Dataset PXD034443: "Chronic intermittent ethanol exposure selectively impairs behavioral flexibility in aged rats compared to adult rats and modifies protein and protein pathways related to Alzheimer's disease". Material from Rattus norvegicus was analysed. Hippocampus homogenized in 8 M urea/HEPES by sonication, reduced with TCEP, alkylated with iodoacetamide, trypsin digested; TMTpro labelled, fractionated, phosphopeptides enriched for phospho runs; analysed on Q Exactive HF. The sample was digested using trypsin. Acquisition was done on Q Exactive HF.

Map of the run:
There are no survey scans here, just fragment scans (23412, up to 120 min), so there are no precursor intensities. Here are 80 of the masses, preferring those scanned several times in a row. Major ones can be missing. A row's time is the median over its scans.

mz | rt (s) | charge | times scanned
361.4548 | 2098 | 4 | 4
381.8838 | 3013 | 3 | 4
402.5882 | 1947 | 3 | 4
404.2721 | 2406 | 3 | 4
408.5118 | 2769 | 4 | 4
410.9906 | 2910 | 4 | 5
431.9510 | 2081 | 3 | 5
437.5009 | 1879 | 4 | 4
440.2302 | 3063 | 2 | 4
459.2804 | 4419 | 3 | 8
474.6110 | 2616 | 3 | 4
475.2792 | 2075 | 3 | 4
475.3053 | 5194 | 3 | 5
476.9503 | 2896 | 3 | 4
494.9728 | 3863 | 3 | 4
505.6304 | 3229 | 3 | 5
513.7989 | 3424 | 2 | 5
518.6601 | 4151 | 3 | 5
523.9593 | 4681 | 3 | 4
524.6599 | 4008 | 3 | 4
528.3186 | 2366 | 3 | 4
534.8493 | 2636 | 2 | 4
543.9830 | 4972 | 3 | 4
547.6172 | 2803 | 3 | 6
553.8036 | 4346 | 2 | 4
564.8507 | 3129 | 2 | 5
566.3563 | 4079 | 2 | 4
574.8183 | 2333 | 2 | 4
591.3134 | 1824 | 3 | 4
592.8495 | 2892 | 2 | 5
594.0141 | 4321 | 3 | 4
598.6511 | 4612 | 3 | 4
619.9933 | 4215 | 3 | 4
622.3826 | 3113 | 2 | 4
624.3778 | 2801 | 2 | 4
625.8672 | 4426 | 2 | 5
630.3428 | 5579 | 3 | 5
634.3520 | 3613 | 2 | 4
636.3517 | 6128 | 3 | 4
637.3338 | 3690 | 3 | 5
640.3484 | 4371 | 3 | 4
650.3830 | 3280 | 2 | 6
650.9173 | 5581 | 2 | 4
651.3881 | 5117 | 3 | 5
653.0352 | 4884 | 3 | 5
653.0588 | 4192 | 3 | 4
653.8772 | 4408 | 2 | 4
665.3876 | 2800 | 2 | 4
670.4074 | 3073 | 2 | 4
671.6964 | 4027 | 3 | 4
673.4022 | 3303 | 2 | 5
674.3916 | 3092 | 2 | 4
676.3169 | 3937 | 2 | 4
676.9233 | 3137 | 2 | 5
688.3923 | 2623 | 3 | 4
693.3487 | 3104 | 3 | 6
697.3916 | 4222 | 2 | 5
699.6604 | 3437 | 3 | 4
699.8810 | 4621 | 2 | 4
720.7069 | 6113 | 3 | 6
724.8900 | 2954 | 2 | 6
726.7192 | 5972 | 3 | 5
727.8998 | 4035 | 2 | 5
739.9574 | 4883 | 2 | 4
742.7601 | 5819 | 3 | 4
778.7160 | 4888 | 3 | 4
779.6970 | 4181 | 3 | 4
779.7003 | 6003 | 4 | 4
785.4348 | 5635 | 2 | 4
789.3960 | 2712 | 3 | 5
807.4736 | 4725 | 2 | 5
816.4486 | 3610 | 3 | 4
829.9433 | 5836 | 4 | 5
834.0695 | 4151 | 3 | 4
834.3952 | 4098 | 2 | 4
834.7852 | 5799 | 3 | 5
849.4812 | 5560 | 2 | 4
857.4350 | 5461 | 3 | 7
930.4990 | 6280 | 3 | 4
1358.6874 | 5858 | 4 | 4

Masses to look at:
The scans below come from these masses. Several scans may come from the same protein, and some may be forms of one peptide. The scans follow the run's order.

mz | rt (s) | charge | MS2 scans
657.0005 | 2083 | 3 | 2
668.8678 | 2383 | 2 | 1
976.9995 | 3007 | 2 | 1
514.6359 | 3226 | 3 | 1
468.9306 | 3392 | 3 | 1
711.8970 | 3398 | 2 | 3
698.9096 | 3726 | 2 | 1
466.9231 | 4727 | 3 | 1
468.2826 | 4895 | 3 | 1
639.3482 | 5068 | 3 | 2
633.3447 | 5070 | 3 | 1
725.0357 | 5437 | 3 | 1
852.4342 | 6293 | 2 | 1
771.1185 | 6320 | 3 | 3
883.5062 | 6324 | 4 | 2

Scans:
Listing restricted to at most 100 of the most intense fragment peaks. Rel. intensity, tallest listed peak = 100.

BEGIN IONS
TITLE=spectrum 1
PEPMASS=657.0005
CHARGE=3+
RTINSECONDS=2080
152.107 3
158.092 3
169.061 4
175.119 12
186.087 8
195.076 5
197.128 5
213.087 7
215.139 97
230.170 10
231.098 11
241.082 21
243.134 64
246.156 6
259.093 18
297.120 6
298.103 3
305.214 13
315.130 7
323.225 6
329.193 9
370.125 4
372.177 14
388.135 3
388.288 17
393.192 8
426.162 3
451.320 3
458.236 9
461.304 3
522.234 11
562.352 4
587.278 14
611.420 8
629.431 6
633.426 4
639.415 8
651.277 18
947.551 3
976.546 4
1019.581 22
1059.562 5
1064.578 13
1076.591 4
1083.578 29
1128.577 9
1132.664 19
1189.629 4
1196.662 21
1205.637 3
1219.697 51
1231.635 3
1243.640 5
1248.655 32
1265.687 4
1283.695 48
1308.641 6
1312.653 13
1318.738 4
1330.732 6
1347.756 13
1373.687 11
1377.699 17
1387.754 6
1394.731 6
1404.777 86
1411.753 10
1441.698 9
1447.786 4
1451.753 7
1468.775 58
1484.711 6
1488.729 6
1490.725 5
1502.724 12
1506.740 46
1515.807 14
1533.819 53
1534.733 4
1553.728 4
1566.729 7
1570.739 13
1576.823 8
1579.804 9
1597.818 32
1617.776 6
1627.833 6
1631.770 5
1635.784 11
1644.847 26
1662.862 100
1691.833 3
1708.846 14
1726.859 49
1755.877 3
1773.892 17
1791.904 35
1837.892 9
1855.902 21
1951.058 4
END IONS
Interpretation: LEEEGQSLK(+304.21)EEM(+15.99)AR (secure, 99%)
Source protein: Glial fibrillary acidic protein (Gfap, P47819)
Fragment annotation: 158.092 -> y1-NH3 | 175.119 -> y1 | 215.139 -> a2 | 243.134 -> b2 | 246.156 -> y2 | 297.120 -> internal-EGQ-H2O | 305.214 -> cleaved tag | 315.130 -> internal-EGQ | 329.193 -> y3-CH4SO | 370.125 -> internal-EEE-H2O | 372.177 -> b3 | 388.135 -> internal-EEE | 393.192 -> y3 | 458.236 -> y4-CH4SO | 522.234 -> y4 | 587.278 -> y5-CH4SO | 633.426 -> internal-SLK(+304.21) | 651.277 -> y5 | 1019.581 -> y6-CH4SO | 1083.578 -> y6 | 1132.664 -> y7-CH4SO | 1196.662 -> y7 | 1219.697 -> y8-CH4SO | 1265.687 -> y8-H2O | 1283.695 -> y8 | 1347.756 -> y9-CH4SO | 1394.731 -> y9-NH3 | 1404.777 -> y10-CH4SO | 1411.753 -> y9 | 1451.753 -> y10-NH3 | 1468.775 -> y10 | 1533.819 -> y11-CH4SO | 1579.804 -> y11-H2O | 1597.818 -> y11 | 1662.862 -> y12-CH4SO | 1708.846 -> y12-H2O | 1726.859 -> y12 | 1791.904 -> y13-CH4SO | 1837.892 -> y13-H2O | 1855.902 -> y13

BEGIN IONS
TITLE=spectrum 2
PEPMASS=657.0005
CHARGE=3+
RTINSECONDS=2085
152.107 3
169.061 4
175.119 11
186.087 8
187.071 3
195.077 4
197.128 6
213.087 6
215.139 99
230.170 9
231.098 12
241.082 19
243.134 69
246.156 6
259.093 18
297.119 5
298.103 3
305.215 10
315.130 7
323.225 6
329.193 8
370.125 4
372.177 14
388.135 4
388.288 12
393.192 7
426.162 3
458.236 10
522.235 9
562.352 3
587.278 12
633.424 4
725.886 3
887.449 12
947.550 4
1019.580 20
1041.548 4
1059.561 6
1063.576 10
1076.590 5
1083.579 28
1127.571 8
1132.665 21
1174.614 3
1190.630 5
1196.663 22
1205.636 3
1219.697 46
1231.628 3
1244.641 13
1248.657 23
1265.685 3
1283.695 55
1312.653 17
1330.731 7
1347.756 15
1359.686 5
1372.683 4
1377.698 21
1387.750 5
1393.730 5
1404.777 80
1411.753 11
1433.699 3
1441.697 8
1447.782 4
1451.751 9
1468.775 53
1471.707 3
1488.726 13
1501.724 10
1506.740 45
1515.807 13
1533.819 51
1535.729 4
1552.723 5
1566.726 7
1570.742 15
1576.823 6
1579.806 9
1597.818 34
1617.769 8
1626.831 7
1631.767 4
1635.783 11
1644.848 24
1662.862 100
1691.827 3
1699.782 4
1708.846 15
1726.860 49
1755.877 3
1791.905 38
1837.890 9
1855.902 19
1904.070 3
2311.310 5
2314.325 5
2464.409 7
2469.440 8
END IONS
Same precursor as scan 1 and at about the same time. The peaks in common include that scan's y6, y7, y8, y9, y10, y11, y12 and y13.
Interpretation: LEEEGQSLK(+304.21)EEM(+15.99)AR (secure, 99%)
Source protein: Glial fibrillary acidic protein (Gfap, P47819)
Fragment annotation: 175.119 -> y1 | 215.139 -> a2 | 243.134 -> b2 | 246.156 -> y2 | 297.119 -> internal-EGQ-H2O | 305.215 -> cleaved tag | 315.130 -> internal-EGQ | 329.193 -> y3-CH4SO | 370.125 -> internal-EEE-H2O | 372.177 -> b3 | 388.135 -> internal-EEE | 393.192 -> y3 | 458.236 -> y4-CH4SO | 522.235 -> y4 | 587.278 -> y5-CH4SO | 633.424 -> internal-SLK(+304.21) | 725.886 -> y10-H2O 2+ | 1019.580 -> y6-CH4SO | 1083.579 -> y6 | 1132.665 -> y7-CH4SO | 1196.663 -> y7 | 1219.697 -> y8-CH4SO | 1265.685 -> y8-H2O | 1283.695 -> y8 | 1347.756 -> y9-CH4SO | 1404.777 -> y10-CH4SO | 1411.753 -> y9 | 1451.751 -> y10-NH3 | 1468.775 -> y10 | 1533.819 -> y11-CH4SO | 1579.806 -> y11-H2O | 1597.818 -> y11 | 1662.862 -> y12-CH4SO | 1708.846 -> y12-H2O | 1726.860 -> y12 | 1791.905 -> y13-CH4SO | 1837.890 -> y13-H2O | 1855.902 -> y13

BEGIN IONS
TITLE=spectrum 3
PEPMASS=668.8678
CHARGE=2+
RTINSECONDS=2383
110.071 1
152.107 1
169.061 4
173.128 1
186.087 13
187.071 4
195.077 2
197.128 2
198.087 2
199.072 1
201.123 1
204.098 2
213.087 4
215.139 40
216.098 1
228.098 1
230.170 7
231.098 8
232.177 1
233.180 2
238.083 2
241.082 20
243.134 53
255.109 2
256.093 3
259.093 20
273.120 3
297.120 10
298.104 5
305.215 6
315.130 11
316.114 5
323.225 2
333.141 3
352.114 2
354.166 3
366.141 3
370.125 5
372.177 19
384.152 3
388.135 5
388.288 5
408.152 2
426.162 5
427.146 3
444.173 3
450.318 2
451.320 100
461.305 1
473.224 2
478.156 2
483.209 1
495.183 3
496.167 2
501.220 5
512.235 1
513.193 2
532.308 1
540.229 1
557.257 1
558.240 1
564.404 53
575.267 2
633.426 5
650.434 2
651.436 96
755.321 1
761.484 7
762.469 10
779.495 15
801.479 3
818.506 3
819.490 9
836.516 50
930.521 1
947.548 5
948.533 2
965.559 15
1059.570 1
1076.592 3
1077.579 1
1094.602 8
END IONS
Against scan 1, the neutral mass is about 632.26 Da lighter. Shared peaks include that scan's b2 and b3. Moved by the same mass: that scan's y6 to 451.320 (y1 here), y7 to 564.404 (y2 here), y8 to 651.436 (y3 here), y9 to 779.495 (y4 here), y10 to 836.516 (y5 here).
Interpretation: LEEEGQSLK(+304.21) (secure, 99%)
Source protein: Glial fibrillary acidic protein (Gfap, P47819)
Fragment annotation: 169.061 -> internal-EG-H2O | 173.128 -> internal-SL-CO | 186.087 -> internal-GQ | 187.071 -> internal-EG | 198.087 -> internal-QS-H2O | 201.123 -> internal-SL | 215.139 -> a2 | 216.098 -> internal-QS | 231.098 -> internal-EE-CO | 241.082 -> internal-EE-H2O | 243.134 -> b2 | 255.109 -> internal-GQS-H2O | 259.093 -> internal-EE | 273.120 -> internal-GQS | 297.120 -> internal-EGQ-H2O | 298.104 -> internal-EEG-H2O | 305.215 -> cleaved tag | 315.130 -> internal-EGQ | 316.114 -> internal-EEG | 354.166 -> b3-H2O | 370.125 -> internal-EEE-H2O | 372.177 -> b3 | 388.135 -> internal-EEE | 444.173 -> internal-EEGQ | 451.320 -> y1 | 473.224 -> a4 | 483.209 -> b4-H2O | 501.220 -> b4 | 540.229 -> b5-H2O | 558.240 -> b5 | 564.404 -> y2 | 633.426 -> y3-H2O | 651.436 -> y3 | 755.321 -> b7-H2O | 761.484 -> y4-H2O | 762.469 -> y4-NH3 | 779.495 -> y4 | 818.506 -> y5-H2O | 819.490 -> y5-NH3 | 836.516 -> y5 | 947.548 -> y6-H2O | 948.533 -> y6-NH3 | 965.559 -> y6 | 1076.592 -> y7-H2O | 1077.579 -> y7-NH3 | 1094.602 -> y7

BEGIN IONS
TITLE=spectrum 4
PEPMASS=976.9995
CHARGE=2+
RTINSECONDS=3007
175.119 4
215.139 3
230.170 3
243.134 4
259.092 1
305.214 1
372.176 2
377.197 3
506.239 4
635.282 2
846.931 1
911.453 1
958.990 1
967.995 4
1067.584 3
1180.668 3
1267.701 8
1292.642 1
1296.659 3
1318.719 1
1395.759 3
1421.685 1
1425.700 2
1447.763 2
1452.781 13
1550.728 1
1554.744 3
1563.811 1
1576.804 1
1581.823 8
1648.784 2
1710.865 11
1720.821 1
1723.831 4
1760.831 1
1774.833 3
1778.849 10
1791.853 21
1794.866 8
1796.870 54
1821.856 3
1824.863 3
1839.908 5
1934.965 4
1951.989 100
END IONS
Against scan 1, the neutral mass is about 16.00 Da lighter. Shared peaks include scan 1's b2, b3 and y1. Moved by the same mass: scan 1's y3 to 377.197, y4 to 506.239, y5 to 635.282, y6 to 1067.584, y7 to 1180.668.
Interpretation: LEEEGQSLK(+304.21)EEMAR (secure, 99%)
Source protein: Glial fibrillary acidic protein (Gfap, P47819)
Fragment annotation: 175.119 -> y1 | 215.139 -> a2 | 243.134 -> b2 | 305.214 -> cleaved tag | 372.176 -> b3 | 377.197 -> y3 | 506.239 -> y4 | 635.282 -> y5 | 846.931 -> y12-H2O 2+ | 911.453 -> y13-H2O 2+ | 967.995 -> parent-H2O 2+ | 1067.584 -> y6 | 1180.668 -> y7 | 1267.701 -> y8 | 1318.719 -> b9 | 1395.759 -> y9 | 1447.763 -> b10 | 1452.781 -> y10 | 1563.811 -> y11-H2O | 1576.804 -> b11 | 1581.823 -> y11 | 1710.865 -> y12 | 1839.908 -> y13

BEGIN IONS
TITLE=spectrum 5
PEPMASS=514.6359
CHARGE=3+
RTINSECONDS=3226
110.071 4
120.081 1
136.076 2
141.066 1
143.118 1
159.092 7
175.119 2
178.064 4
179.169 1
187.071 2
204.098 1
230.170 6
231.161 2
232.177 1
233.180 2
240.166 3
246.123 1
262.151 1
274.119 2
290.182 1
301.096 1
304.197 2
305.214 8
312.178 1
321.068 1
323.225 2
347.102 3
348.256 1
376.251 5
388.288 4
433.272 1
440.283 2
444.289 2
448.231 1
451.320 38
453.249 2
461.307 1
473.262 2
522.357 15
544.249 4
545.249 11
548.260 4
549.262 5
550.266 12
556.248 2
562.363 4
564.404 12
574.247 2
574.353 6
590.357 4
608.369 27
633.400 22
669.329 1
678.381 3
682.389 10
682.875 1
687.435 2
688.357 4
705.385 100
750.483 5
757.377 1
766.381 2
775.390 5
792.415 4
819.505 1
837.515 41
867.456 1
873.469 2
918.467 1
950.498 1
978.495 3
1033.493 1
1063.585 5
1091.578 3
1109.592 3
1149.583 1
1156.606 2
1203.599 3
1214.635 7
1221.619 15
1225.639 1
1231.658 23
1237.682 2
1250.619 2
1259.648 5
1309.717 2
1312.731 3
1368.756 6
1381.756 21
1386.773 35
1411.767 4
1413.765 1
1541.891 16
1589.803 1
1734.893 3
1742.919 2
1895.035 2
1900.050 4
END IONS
Interpretation: (+304.21)-REDSWLK(+304.21) (secure, 99%)
Source protein: Glioblastoma amplified sequence (Nipsnap2, Q5RK08)
Fragment annotation: 159.092 -> W immonium | 231.161 -> b1 2+ | 305.214 -> cleaved tag | 451.320 -> y1 | 562.363 -> a2 | 564.404 -> y2 | 590.357 -> b2 | 688.357 -> b3-NH3 | 705.385 -> b3 | 750.483 -> y3 | 775.390 -> b4-NH3 | 792.415 -> b4 | 819.505 -> y4-H2O | 837.515 -> y4 | 950.498 -> a5 | 978.495 -> b5 | 1063.585 -> a6 | 1091.578 -> b6 | 1541.891 -> parent

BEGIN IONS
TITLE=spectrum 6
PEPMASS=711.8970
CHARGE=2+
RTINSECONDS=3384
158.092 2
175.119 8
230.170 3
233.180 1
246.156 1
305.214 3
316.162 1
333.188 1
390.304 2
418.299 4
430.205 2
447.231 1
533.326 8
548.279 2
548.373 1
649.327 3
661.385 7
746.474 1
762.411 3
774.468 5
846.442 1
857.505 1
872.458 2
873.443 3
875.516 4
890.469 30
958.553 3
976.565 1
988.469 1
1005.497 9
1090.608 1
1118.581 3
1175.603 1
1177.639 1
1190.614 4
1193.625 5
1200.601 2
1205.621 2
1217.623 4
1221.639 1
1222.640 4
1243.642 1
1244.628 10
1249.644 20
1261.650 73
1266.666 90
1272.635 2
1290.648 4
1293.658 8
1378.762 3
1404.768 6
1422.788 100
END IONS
Interpretation: (+304.21)-LDQLTTNSAR (secure, 99%)
Source protein: Glial fibrillary acidic protein (Gfap, P47819)
Fragment annotation: 158.092 -> y1-NH3 | 175.119 -> y1 | 246.156 -> y2 | 305.214 -> cleaved tag | 316.162 -> y3-NH3 | 333.188 -> y3 | 390.304 -> a1 | 418.299 -> b1 | 430.205 -> y4-NH3 | 447.231 -> y4 | 533.326 -> b2 | 548.279 -> y5 | 649.327 -> y6 | 661.385 -> b3 | 746.474 -> a4 | 762.411 -> y7 | 774.468 -> b4 | 857.505 -> b5-H2O | 872.458 -> y8-H2O | 873.443 -> y8-NH3 | 875.516 -> b5 | 890.469 -> y8 | 958.553 -> b6-H2O | 976.565 -> b6 | 988.469 -> y9-NH3 | 1005.497 -> y9 | 1090.608 -> b7 | 1177.639 -> b8 | 1422.788 -> parent

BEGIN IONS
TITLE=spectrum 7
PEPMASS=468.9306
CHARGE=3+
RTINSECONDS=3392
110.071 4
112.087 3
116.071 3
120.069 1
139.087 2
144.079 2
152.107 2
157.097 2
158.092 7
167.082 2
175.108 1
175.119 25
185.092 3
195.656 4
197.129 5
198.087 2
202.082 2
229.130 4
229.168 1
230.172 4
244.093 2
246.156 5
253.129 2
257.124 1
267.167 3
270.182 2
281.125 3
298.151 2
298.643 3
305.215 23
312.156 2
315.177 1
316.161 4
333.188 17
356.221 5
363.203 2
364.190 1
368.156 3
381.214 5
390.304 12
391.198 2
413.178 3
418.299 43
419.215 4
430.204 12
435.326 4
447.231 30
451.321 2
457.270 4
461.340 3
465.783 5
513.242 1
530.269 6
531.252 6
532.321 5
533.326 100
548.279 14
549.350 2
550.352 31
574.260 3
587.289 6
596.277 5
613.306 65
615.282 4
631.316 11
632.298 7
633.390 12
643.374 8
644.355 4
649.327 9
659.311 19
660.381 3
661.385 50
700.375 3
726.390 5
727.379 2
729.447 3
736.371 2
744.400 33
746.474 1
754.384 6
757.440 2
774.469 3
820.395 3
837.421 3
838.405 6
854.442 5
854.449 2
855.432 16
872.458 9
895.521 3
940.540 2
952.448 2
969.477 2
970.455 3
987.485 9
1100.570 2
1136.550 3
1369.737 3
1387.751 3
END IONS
Compared with scan 6, the neutral mass is about 18.01 Da lighter. Shared peaks include scan 6's b2, b3, b4, y1, y2, y3, y4 and y5. Shifted by that mass: scan 6's y6 to 631.316, y7 to 744.400, y8 to 872.458, y9 to 987.485.
Interpretation: (+304.21)-LDQLT(-18.01)TNSAR (favoured, 75%); (+304.21)-LDQLTT(-18.01)NSAR (outside chance, 5%)
Source protein: Glial fibrillary acidic protein (Gfap, P47819), if the peptide is right
Fragment annotation for the leading candidate: 112.087 -> R-NH3 immonium | 157.097 -> internal-T(-18.01)T-CO | 158.092 -> y1-NH3 | 167.082 -> internal-T(-18.01)T-H2O | 175.119 -> y1 | 185.092 -> internal-T(-18.01)T | 197.129 -> internal-LT(-18.01) | 202.082 -> internal-NS | 229.130 -> y2-NH3 | 244.093 -> internal-DQ | 246.156 -> y2 | 305.215 -> cleaved tag | 315.177 -> y3-H2O | 316.161 -> y6 2+ | 333.188 -> y3 | 364.190 -> y7-NH3 2+ | 390.304 -> a1 | 418.299 -> b1 | 430.204 -> y4-NH3 | 447.231 -> y4 | 530.269 -> y5-H2O | 531.252 -> y5-NH3 | 533.326 -> b2 | 548.279 -> y5 | 613.306 -> y6-H2O | 631.316 -> y6 | 633.390 -> a3 | 643.374 -> b3-H2O | 644.355 -> b3-NH3 | 661.385 -> b3 | 726.390 -> y7-H2O | 727.379 -> y7-NH3 | 744.400 -> y7 | 746.474 -> a4 | 757.440 -> b4-NH3 | 774.469 -> b4 | 854.449 -> y8-H2O | 855.432 -> y8-NH3 | 872.458 -> y8 | 940.540 -> b6-H2O | 969.477 -> y9-H2O | 970.455 -> y9-NH3 | 987.485 -> y9

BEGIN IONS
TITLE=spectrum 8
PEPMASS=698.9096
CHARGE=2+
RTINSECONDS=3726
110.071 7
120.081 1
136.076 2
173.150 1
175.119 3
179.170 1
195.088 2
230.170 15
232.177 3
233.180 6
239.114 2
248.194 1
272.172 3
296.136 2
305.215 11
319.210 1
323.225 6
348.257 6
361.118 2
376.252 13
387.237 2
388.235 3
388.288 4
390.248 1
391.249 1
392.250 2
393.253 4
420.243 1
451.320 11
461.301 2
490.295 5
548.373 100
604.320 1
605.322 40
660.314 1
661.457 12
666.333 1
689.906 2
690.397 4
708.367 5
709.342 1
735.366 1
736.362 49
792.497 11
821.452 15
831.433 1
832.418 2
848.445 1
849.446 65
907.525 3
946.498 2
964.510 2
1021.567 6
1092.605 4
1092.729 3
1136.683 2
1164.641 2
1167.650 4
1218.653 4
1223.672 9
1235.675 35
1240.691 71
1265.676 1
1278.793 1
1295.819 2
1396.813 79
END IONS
Interpretation: (+304.21)-ANDMLPK(+304.21) (secure, 99%)
Source protein: Tyrosine-protein kinase (Abl2, F1M0N1)
Fragment annotation: 305.215 -> cleaved tag | 348.257 -> a1 | 361.118 -> internal-NDM | 376.252 -> b1 | 388.235 -> y4-NH3 2+ | 451.320 -> y1 | 490.295 -> b2 | 548.373 -> y2 | 605.322 -> b3 | 661.457 -> y3 | 689.906 -> parent-H2O 2+ | 690.397 -> parent-NH3 2+ | 708.367 -> a4 | 736.362 -> b4 | 792.497 -> y4 | 821.452 -> a5 | 831.433 -> b5-H2O | 832.418 -> b5-NH3 | 849.446 -> b5 | 907.525 -> y5 | 946.498 -> b6 | 1021.567 -> y6 | 1396.813 -> parent

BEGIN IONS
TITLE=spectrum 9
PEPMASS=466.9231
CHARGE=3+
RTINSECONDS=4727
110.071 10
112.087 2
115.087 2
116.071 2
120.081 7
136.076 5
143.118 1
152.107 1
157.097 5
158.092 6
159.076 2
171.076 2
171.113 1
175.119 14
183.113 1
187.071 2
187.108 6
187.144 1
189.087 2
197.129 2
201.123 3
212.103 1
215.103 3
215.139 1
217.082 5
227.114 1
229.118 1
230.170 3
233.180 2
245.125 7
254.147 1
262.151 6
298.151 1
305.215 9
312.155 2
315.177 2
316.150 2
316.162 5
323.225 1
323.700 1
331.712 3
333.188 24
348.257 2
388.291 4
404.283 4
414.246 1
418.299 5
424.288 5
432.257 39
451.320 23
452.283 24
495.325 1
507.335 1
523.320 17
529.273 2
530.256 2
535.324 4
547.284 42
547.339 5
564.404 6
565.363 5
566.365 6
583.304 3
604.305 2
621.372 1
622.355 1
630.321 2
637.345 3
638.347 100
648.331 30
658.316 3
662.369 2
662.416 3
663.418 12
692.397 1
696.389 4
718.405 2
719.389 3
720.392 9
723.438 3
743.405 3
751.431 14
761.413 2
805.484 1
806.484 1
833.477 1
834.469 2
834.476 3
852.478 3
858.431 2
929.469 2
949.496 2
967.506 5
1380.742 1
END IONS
Interpretation: (+304.21)-FADLTDVASR (secure, 99%)
Source protein: Glial fibrillary acidic protein (Gfap, P47819)
Fragment annotation: 112.087 -> R-NH3 immonium | 120.081 -> F immonium | 143.118 -> internal-VA-CO | 158.092 -> y1-NH3 | 159.076 -> internal-AS | 171.113 -> internal-VA | 175.119 -> y1 | 187.071 -> internal-AD | 187.108 -> internal-DV-CO | 187.144 -> internal-LT-CO | 189.087 -> internal-TD-CO | 197.129 -> internal-LT-H2O | 201.123 -> internal-DL-CO | 215.103 -> internal-DV | 215.139 -> internal-LT | 217.082 -> internal-TD | 229.118 -> internal-DL | 245.125 -> y2-NH3 | 262.151 -> y2 | 305.215 -> cleaved tag | 315.177 -> y3-H2O | 316.150 -> internal-TDV | 316.162 -> y3-NH3 | 333.188 -> y3 | 414.246 -> y4-H2O | 424.288 -> a1 | 432.257 -> y4 | 452.283 -> b1 | 495.325 -> a2 | 523.320 -> b2 | 529.273 -> y5-H2O | 530.256 -> y5-NH3 | 547.284 -> y5 | 630.321 -> y6-H2O | 638.347 -> b3 | 648.331 -> y6 | 723.438 -> a4 | 743.405 -> y7-H2O | 751.431 -> b4 | 761.413 -> y7 | 834.469 -> b5-H2O | 852.478 -> b5 | 858.431 -> y8-H2O | 929.469 -> y9-H2O | 949.496 -> b6-H2O | 967.506 -> b6

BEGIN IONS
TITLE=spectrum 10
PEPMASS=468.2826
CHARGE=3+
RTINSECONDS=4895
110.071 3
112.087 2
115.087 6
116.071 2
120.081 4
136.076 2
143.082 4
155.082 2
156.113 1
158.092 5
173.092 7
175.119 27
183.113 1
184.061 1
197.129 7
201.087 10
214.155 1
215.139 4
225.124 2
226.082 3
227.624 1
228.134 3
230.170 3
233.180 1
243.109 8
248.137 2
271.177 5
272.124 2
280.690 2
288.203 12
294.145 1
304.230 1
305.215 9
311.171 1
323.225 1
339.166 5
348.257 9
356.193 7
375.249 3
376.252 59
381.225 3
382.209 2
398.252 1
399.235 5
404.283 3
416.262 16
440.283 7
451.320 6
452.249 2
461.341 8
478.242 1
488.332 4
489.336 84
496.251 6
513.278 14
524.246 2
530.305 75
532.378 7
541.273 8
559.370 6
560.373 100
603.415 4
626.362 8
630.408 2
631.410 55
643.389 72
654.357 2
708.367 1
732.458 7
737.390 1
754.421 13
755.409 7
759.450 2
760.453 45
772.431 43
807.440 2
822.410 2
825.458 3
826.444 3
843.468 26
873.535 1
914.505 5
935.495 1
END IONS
Interpretation: (+304.21)-ALAAELNQLR (secure, 99%)
Source protein: Glial fibrillary acidic protein (Gfap, P47819)
Fragment annotation: 112.087 -> R-NH3 immonium | 115.087 -> internal-AA-CO | 143.082 -> internal-AA | 158.092 -> y1-NH3 | 173.092 -> internal-AE-CO | 175.119 -> y1 | 201.087 -> internal-AE | 228.134 -> internal-LN | 243.109 -> internal-NQ | 271.177 -> y2-NH3 | 272.124 -> internal-AAE | 288.203 -> y2 | 305.215 -> cleaved tag | 348.257 -> a1 | 356.193 -> internal-LNQ | 376.252 -> b1 | 398.252 -> y3-H2O | 399.235 -> y3-NH3 | 416.262 -> y3 | 461.341 -> a2 | 489.336 -> b2 | 513.278 -> y4-NH3 | 530.305 -> y4 | 532.378 -> a3 | 560.373 -> b3 | 603.415 -> a4 | 626.362 -> y5-NH3 | 631.410 -> b4 | 643.389 -> y5 | 732.458 -> a5 | 754.421 -> y6-H2O | 755.409 -> y6-NH3 | 760.453 -> b5 | 772.431 -> y6 | 825.458 -> y7-H2O | 826.444 -> y7-NH3 | 843.468 -> y7 | 873.535 -> b6 | 914.505 -> y8

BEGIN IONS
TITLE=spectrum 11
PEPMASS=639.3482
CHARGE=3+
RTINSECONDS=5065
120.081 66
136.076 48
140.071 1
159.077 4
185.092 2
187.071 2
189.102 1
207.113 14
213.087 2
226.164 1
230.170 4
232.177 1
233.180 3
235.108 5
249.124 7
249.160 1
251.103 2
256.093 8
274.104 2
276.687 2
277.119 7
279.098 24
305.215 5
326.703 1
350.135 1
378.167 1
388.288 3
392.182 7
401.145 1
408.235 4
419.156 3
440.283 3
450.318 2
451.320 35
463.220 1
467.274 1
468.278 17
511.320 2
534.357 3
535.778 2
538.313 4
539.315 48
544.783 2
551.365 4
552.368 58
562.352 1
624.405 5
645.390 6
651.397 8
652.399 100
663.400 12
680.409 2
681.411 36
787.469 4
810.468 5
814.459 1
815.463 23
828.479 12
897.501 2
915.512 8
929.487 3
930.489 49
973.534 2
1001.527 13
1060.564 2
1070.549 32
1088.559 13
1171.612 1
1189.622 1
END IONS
Interpretation: (+304.21)-YALYDASFETK(+304.21) (secure, 99%)
Source protein: Destrin (Dstn, Q7M0E3)
Fragment annotation: 120.081 -> F immonium | 136.076 -> Y immonium | 159.077 -> internal-AS | 187.071 -> internal-DA | 207.113 -> internal-SF-CO | 226.164 -> y1 2+ | 235.108 -> internal-SF | 249.124 -> internal-FE-CO | 251.103 -> internal-YD-CO | 256.093 -> internal-DAS-H2O | 274.104 -> internal-DAS | 276.687 -> y2 2+ | 277.119 -> internal-FE | 279.098 -> internal-YD | 305.215 -> cleaved tag | 350.135 -> internal-YDA | 378.167 -> internal-FET | 392.182 -> internal-LYD | 440.283 -> a1 | 451.320 -> y1 | 463.220 -> internal-ALYD | 468.278 -> b1 | 511.320 -> a2 | 534.357 -> y2-H2O | 539.315 -> b2 | 552.368 -> y2 | 624.405 -> a3 | 652.399 -> b3 | 663.400 -> y3-H2O | 681.411 -> y3 | 787.469 -> a4 | 810.468 -> y4-H2O | 815.463 -> b4 | 828.479 -> y4 | 897.501 -> y5-H2O | 915.512 -> y5 | 930.489 -> b5 | 973.534 -> a6 | 1001.527 -> b6 | 1060.564 -> a7 | 1070.549 -> b7-H2O | 1088.559 -> b7

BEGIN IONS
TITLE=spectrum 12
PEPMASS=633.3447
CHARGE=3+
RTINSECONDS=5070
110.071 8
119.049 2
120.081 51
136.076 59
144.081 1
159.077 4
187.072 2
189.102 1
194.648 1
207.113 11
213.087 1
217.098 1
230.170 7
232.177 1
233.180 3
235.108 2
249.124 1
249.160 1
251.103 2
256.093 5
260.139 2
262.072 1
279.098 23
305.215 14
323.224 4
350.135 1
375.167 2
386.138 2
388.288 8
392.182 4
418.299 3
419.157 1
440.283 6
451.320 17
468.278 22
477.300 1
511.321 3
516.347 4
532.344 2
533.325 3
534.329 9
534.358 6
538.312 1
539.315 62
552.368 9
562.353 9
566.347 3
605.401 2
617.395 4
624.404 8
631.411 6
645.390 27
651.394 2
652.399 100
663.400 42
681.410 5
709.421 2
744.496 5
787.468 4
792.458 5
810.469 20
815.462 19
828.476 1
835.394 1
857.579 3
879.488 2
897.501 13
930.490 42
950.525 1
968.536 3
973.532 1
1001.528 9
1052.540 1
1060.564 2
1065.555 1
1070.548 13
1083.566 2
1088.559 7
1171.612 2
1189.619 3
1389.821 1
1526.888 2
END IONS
Against scan 11, the neutral mass is about 18.01 Da lighter. The peaks in common include that scan's b1, b2, b3, b4, b5, b6, b7 and y1. Moved by the same mass: scan 11's y2 to 534.358, y3 to 663.400, y4 to 810.469, y5 to 897.501.
Interpretation: (+304.21)-YALYDASFET(-18.01)K(+304.21) (favoured, 65%); (+304.21)-YALYDASFE(-18.01)TK(+304.21) (outside chance, 25%)
Source protein: Destrin (Dstn, Q7M0E3)
Fragment annotation for the leading candidate: 120.081 -> F immonium | 136.076 -> Y immonium | 159.077 -> internal-AS | 187.072 -> internal-DA | 207.113 -> internal-SF-CO | 213.087 -> internal-ET(-18.01) | 217.098 -> internal-SF-H2O | 235.108 -> internal-SF | 251.103 -> internal-YD-CO | 279.098 -> internal-YD | 305.215 -> cleaved tag | 350.135 -> internal-YDA | 392.182 -> internal-LYD | 440.283 -> a1 | 451.320 -> y1 | 468.278 -> b1 | 511.321 -> a2 | 516.347 -> y2-H2O | 534.358 -> y2 | 539.315 -> b2 | 624.404 -> a3 | 645.390 -> y3-H2O | 652.399 -> b3 | 663.400 -> y3 | 787.468 -> a4 | 792.458 -> y4-H2O | 810.469 -> y4 | 815.462 -> b4 | 879.488 -> y5-H2O | 897.501 -> y5 | 930.490 -> b5 | 950.525 -> y6-H2O | 968.536 -> y6 | 973.532 -> a6 | 1001.528 -> b6 | 1060.564 -> a7 | 1065.555 -> y7-H2O | 1070.548 -> b7-H2O | 1083.566 -> y7 | 1088.559 -> b7

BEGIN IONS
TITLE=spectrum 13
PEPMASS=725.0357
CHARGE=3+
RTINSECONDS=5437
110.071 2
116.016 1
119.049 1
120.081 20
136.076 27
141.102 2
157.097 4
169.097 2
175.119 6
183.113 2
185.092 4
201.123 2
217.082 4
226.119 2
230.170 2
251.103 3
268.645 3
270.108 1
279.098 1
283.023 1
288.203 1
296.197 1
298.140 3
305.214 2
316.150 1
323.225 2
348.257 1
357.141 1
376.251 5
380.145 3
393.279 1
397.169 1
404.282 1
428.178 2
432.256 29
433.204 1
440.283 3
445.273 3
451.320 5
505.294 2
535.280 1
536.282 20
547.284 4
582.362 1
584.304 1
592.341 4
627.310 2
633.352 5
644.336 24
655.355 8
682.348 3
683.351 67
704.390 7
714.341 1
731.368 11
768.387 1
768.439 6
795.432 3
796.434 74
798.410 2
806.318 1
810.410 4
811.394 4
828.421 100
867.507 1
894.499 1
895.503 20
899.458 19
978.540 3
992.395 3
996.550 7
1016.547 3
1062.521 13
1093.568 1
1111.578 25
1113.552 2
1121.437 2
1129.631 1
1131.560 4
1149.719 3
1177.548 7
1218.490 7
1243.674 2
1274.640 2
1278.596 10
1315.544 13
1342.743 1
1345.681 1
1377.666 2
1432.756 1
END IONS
Interpretation: (+304.21)-AC(+57.02)FLVTDYAPSPDGSIR (secure, 99%)
Source protein: Voltage-gated potassium channel KCNC3 (Kcnc3, Q01956)
Fragment annotation: 120.081 -> F immonium | 136.076 -> Y immonium | 141.102 -> internal-AP-CO | 157.097 -> internal-PS-CO | 169.097 -> internal-AP | 175.119 -> y1 | 183.113 -> internal-VT-H2O | 185.092 -> internal-PS | 201.123 -> internal-VT | 217.082 -> internal-TD | 251.103 -> internal-DY-CO | 270.108 -> internal-PDG | 279.098 -> internal-DY | 288.203 -> y2 | 298.140 -> internal-VTD-H2O | 305.214 -> cleaved tag | 316.150 -> internal-VTD | 348.257 -> a1 | 357.141 -> internal-SPDG | 376.251 -> b1 | 380.145 -> internal-TDY | 397.169 -> internal-PSPD | 432.256 -> y4 | 536.282 -> b2 | 547.284 -> y5 | 627.310 -> y6-NH3 | 644.336 -> y6 | 655.355 -> a3 | 683.351 -> b3 | 714.341 -> y7-NH3 | 731.368 -> y7 | 768.439 -> a4 | 796.434 -> b4 | 810.410 -> y8-H2O | 811.394 -> y8-NH3 | 828.421 -> y8 | 867.507 -> a5 | 895.503 -> b5 | 899.458 -> y9 | 978.540 -> b6-H2O | 996.550 -> b6 | 1062.521 -> y10 | 1093.568 -> b7-H2O | 1111.578 -> b7 | 1177.548 -> y11 | 1274.640 -> b8 | 1278.596 -> y12 | 1345.681 -> b9 | 1377.666 -> y13

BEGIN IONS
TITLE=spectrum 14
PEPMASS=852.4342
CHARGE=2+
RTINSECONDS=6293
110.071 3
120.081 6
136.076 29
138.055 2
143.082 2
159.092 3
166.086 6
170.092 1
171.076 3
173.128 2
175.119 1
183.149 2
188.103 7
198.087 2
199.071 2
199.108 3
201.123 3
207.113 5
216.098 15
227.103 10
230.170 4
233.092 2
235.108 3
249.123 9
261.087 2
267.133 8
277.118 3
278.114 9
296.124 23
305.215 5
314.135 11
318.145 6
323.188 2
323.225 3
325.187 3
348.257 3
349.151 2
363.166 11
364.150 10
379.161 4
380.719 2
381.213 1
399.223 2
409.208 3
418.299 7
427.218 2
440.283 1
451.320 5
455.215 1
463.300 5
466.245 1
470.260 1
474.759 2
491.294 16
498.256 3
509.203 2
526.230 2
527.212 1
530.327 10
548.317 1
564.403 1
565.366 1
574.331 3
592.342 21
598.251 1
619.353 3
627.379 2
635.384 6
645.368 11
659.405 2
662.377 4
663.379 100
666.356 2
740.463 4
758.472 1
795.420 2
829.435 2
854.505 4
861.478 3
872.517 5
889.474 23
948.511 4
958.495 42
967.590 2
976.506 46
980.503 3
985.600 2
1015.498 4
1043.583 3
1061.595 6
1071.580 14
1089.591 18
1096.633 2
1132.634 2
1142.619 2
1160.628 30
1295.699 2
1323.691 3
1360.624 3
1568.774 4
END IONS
Interpretation: (+304.21)-WTAPESLAYNTF (secure, 99%)
Source protein: Tyrosine-protein kinase (Abl2, F1M0N1)
Fragment annotation: 120.081 -> F immonium | 136.076 -> Y immonium | 159.092 -> W immonium | 166.086 -> y1 | 173.128 -> internal-SL-CO | 188.103 -> internal-NT-CO | 198.087 -> internal-NT-H2O | 199.108 -> internal-PE-CO | 201.123 -> internal-SL | 207.113 -> internal-AY-CO | 216.098 -> internal-NT | 227.103 -> internal-PE | 235.108 -> internal-AY | 249.123 -> y2-H2O | 267.133 -> y2 | 278.114 -> internal-YN | 296.124 -> internal-PES-H2O | 305.215 -> cleaved tag | 314.135 -> internal-PES | 349.151 -> internal-AYN | 363.166 -> y3-H2O | 364.150 -> y3-NH3 | 379.161 -> internal-YNT | 427.218 -> internal-PESL | 463.300 -> a1 | 491.294 -> b1 | 498.256 -> internal-PESLA | 526.230 -> y4-H2O | 527.212 -> y4-NH3 | 574.331 -> b2-H2O | 592.342 -> b2 | 598.251 -> y5-NH3 | 635.384 -> a3 | 645.368 -> b3-H2O | 663.379 -> b3 | 861.478 -> a5 | 889.474 -> b5 | 948.511 -> a6 | 958.495 -> b6-H2O | 976.506 -> b6 | 1061.595 -> a7 | 1071.580 -> b7-H2O | 1089.591 -> b7 | 1132.634 -> a8 | 1142.619 -> b8-H2O | 1160.628 -> b8 | 1295.699 -> a9 | 1323.691 -> b9

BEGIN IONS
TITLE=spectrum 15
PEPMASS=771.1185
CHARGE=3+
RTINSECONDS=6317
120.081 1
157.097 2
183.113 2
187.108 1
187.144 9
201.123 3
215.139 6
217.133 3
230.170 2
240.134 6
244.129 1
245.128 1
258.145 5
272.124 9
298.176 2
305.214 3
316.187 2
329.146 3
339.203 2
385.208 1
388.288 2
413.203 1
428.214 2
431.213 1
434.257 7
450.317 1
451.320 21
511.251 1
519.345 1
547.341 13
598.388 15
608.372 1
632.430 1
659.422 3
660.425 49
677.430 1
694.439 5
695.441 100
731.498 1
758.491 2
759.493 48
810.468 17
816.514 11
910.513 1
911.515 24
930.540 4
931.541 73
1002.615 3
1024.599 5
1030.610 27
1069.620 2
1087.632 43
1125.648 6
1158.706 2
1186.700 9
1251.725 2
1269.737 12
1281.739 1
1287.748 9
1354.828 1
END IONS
Interpretation: (+304.21)-EILVGDVGVTITDPFK(+304.21) (secure, 99%)
Source protein: Destrin (Dstn, Q7M0E3)
Fragment annotation: 120.081 -> F immonium | 157.097 -> internal-VG | 183.113 -> internal-VT-H2O | 187.144 -> internal-TI-CO | 201.123 -> internal-VT | 215.139 -> internal-TI | 217.133 -> internal-PF-CO | 240.134 -> internal-GVT-H2O | 245.128 -> internal-PF | 258.145 -> internal-GVT | 272.124 -> internal-VGD | 298.176 -> internal-TIT-H2O | 305.214 -> cleaved tag | 316.187 -> internal-TIT | 329.146 -> internal-GDVG | 385.208 -> internal-LVGD | 431.213 -> internal-TITD | 434.257 -> b1 | 451.320 -> y1 | 519.345 -> a2 | 547.341 -> b2 | 598.388 -> y2 | 632.430 -> a3 | 660.425 -> b3 | 677.430 -> y3-H2O | 695.441 -> y3 | 731.498 -> a4 | 759.493 -> b4 | 810.468 -> y4 | 816.514 -> b5 | 911.515 -> y5 | 930.540 -> y15-H2O 2+ | 931.541 -> b6 | 1002.615 -> a7 | 1024.599 -> y6 | 1030.610 -> b7 | 1069.620 -> b8-H2O | 1087.632 -> b8 | 1125.648 -> y7 | 1158.706 -> a9 | 1186.700 -> b9 | 1269.737 -> b10-H2O | 1281.739 -> y9 | 1287.748 -> b10

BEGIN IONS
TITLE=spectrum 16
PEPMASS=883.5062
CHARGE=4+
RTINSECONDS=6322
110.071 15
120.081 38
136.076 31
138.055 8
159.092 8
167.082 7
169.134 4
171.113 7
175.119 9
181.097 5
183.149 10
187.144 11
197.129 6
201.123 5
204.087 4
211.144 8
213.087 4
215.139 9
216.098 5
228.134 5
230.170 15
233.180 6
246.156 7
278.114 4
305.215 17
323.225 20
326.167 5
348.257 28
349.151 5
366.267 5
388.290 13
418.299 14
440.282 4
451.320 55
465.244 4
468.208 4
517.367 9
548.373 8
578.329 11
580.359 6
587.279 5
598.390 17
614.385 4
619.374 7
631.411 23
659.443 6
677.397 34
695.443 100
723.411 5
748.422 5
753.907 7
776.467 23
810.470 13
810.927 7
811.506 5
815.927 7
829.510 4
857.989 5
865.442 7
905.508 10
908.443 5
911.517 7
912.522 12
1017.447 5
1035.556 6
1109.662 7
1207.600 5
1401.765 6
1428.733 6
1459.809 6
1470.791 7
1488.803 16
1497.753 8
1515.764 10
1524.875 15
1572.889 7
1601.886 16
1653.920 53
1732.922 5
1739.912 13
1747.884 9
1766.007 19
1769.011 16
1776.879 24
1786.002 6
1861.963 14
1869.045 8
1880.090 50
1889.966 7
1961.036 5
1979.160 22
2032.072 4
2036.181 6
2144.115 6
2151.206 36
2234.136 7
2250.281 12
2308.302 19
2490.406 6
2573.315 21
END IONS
Interpretation: (+304.21)-C(+57.02)IVVEEGK(+304.21)EILVGDVGVTITDPFK(+304.21) with an M+1 precursor (secure, 99%)
Source protein: Destrin (Dstn, Q7M0E3)
Fragment annotation: 120.081 -> F immonium | 305.215 -> cleaved tag | 451.320 -> y1 | 465.244 -> b1 | 578.329 -> b2 | 598.390 -> y2 | 619.374 -> internal-EGK(+304.21) | 677.397 -> b3 | 695.443 -> y3 | 748.422 -> y11 2+ | 776.467 -> b4 | 810.470 -> y4 | 905.508 -> b5 | 911.517 -> y5 | 912.522 -> y5 isotope | 1524.875 -> y23-NH3 2+ | 1766.007 -> b10

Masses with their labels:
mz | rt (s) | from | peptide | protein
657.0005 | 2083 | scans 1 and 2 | LEEEGQSLK(+304.21)EEM(+15.99)AR | Gfap
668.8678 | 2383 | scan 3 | LEEEGQSLK(+304.21) | Gfap
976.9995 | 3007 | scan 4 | LEEEGQSLK(+304.21)EEMAR | Gfap
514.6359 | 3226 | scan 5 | (+304.21)-REDSWLK(+304.21) | Nipsnap2
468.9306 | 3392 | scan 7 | (+304.21)-LDQLT(-18.01)TNSAR (uncertain) | Gfap, if the peptide is right
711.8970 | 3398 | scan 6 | (+304.21)-LDQLTTNSAR | Gfap
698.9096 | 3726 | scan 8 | (+304.21)-ANDMLPK(+304.21) | Abl2
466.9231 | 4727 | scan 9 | (+304.21)-FADLTDVASR | Gfap
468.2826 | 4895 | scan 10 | (+304.21)-ALAAELNQLR | Gfap
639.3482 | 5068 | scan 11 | (+304.21)-YALYDASFETK(+304.21) | Dstn
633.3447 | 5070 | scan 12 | (+304.21)-YALYDASFET(-18.01)K(+304.21) (site uncertain) | Dstn
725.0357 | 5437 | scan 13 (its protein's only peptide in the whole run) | (+304.21)-AC(+57.02)FLVTDYAPSPDGSIR | Kcnc3 (rests on one peptide)
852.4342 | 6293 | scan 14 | (+304.21)-WTAPESLAYNTF | Abl2
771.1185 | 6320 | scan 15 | (+304.21)-EILVGDVGVTITDPFK(+304.21) | Dstn
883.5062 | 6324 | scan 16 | (+304.21)-C(+57.02)IVVEEGK(+304.21)EILVGDVGVTITDPFK(+304.21) with an M+1 precursor | Dstn

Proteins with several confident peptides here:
- Scans 1, 2, 3, 4, 6, 9 and 10: 5 peptides of Glial fibrillary acidic protein (Gfap, P47819). These scans cover residues 94-103, 125-134, 259-268 and 329-342 of its 430 residues. Scan 7 may belong here too.
- Scans 8 and 14: 2 peptides of Tyrosine-protein kinase (Abl2, F1M0N1). These scans cover residues 449-460 and 811-817 of its 1208 residues.
- Scans 11, 12, 15 and 16: 3 peptides of Destrin (Dstn, Q7M0E3). These scans cover residues 46-69 and 82-92 of its 165 residues.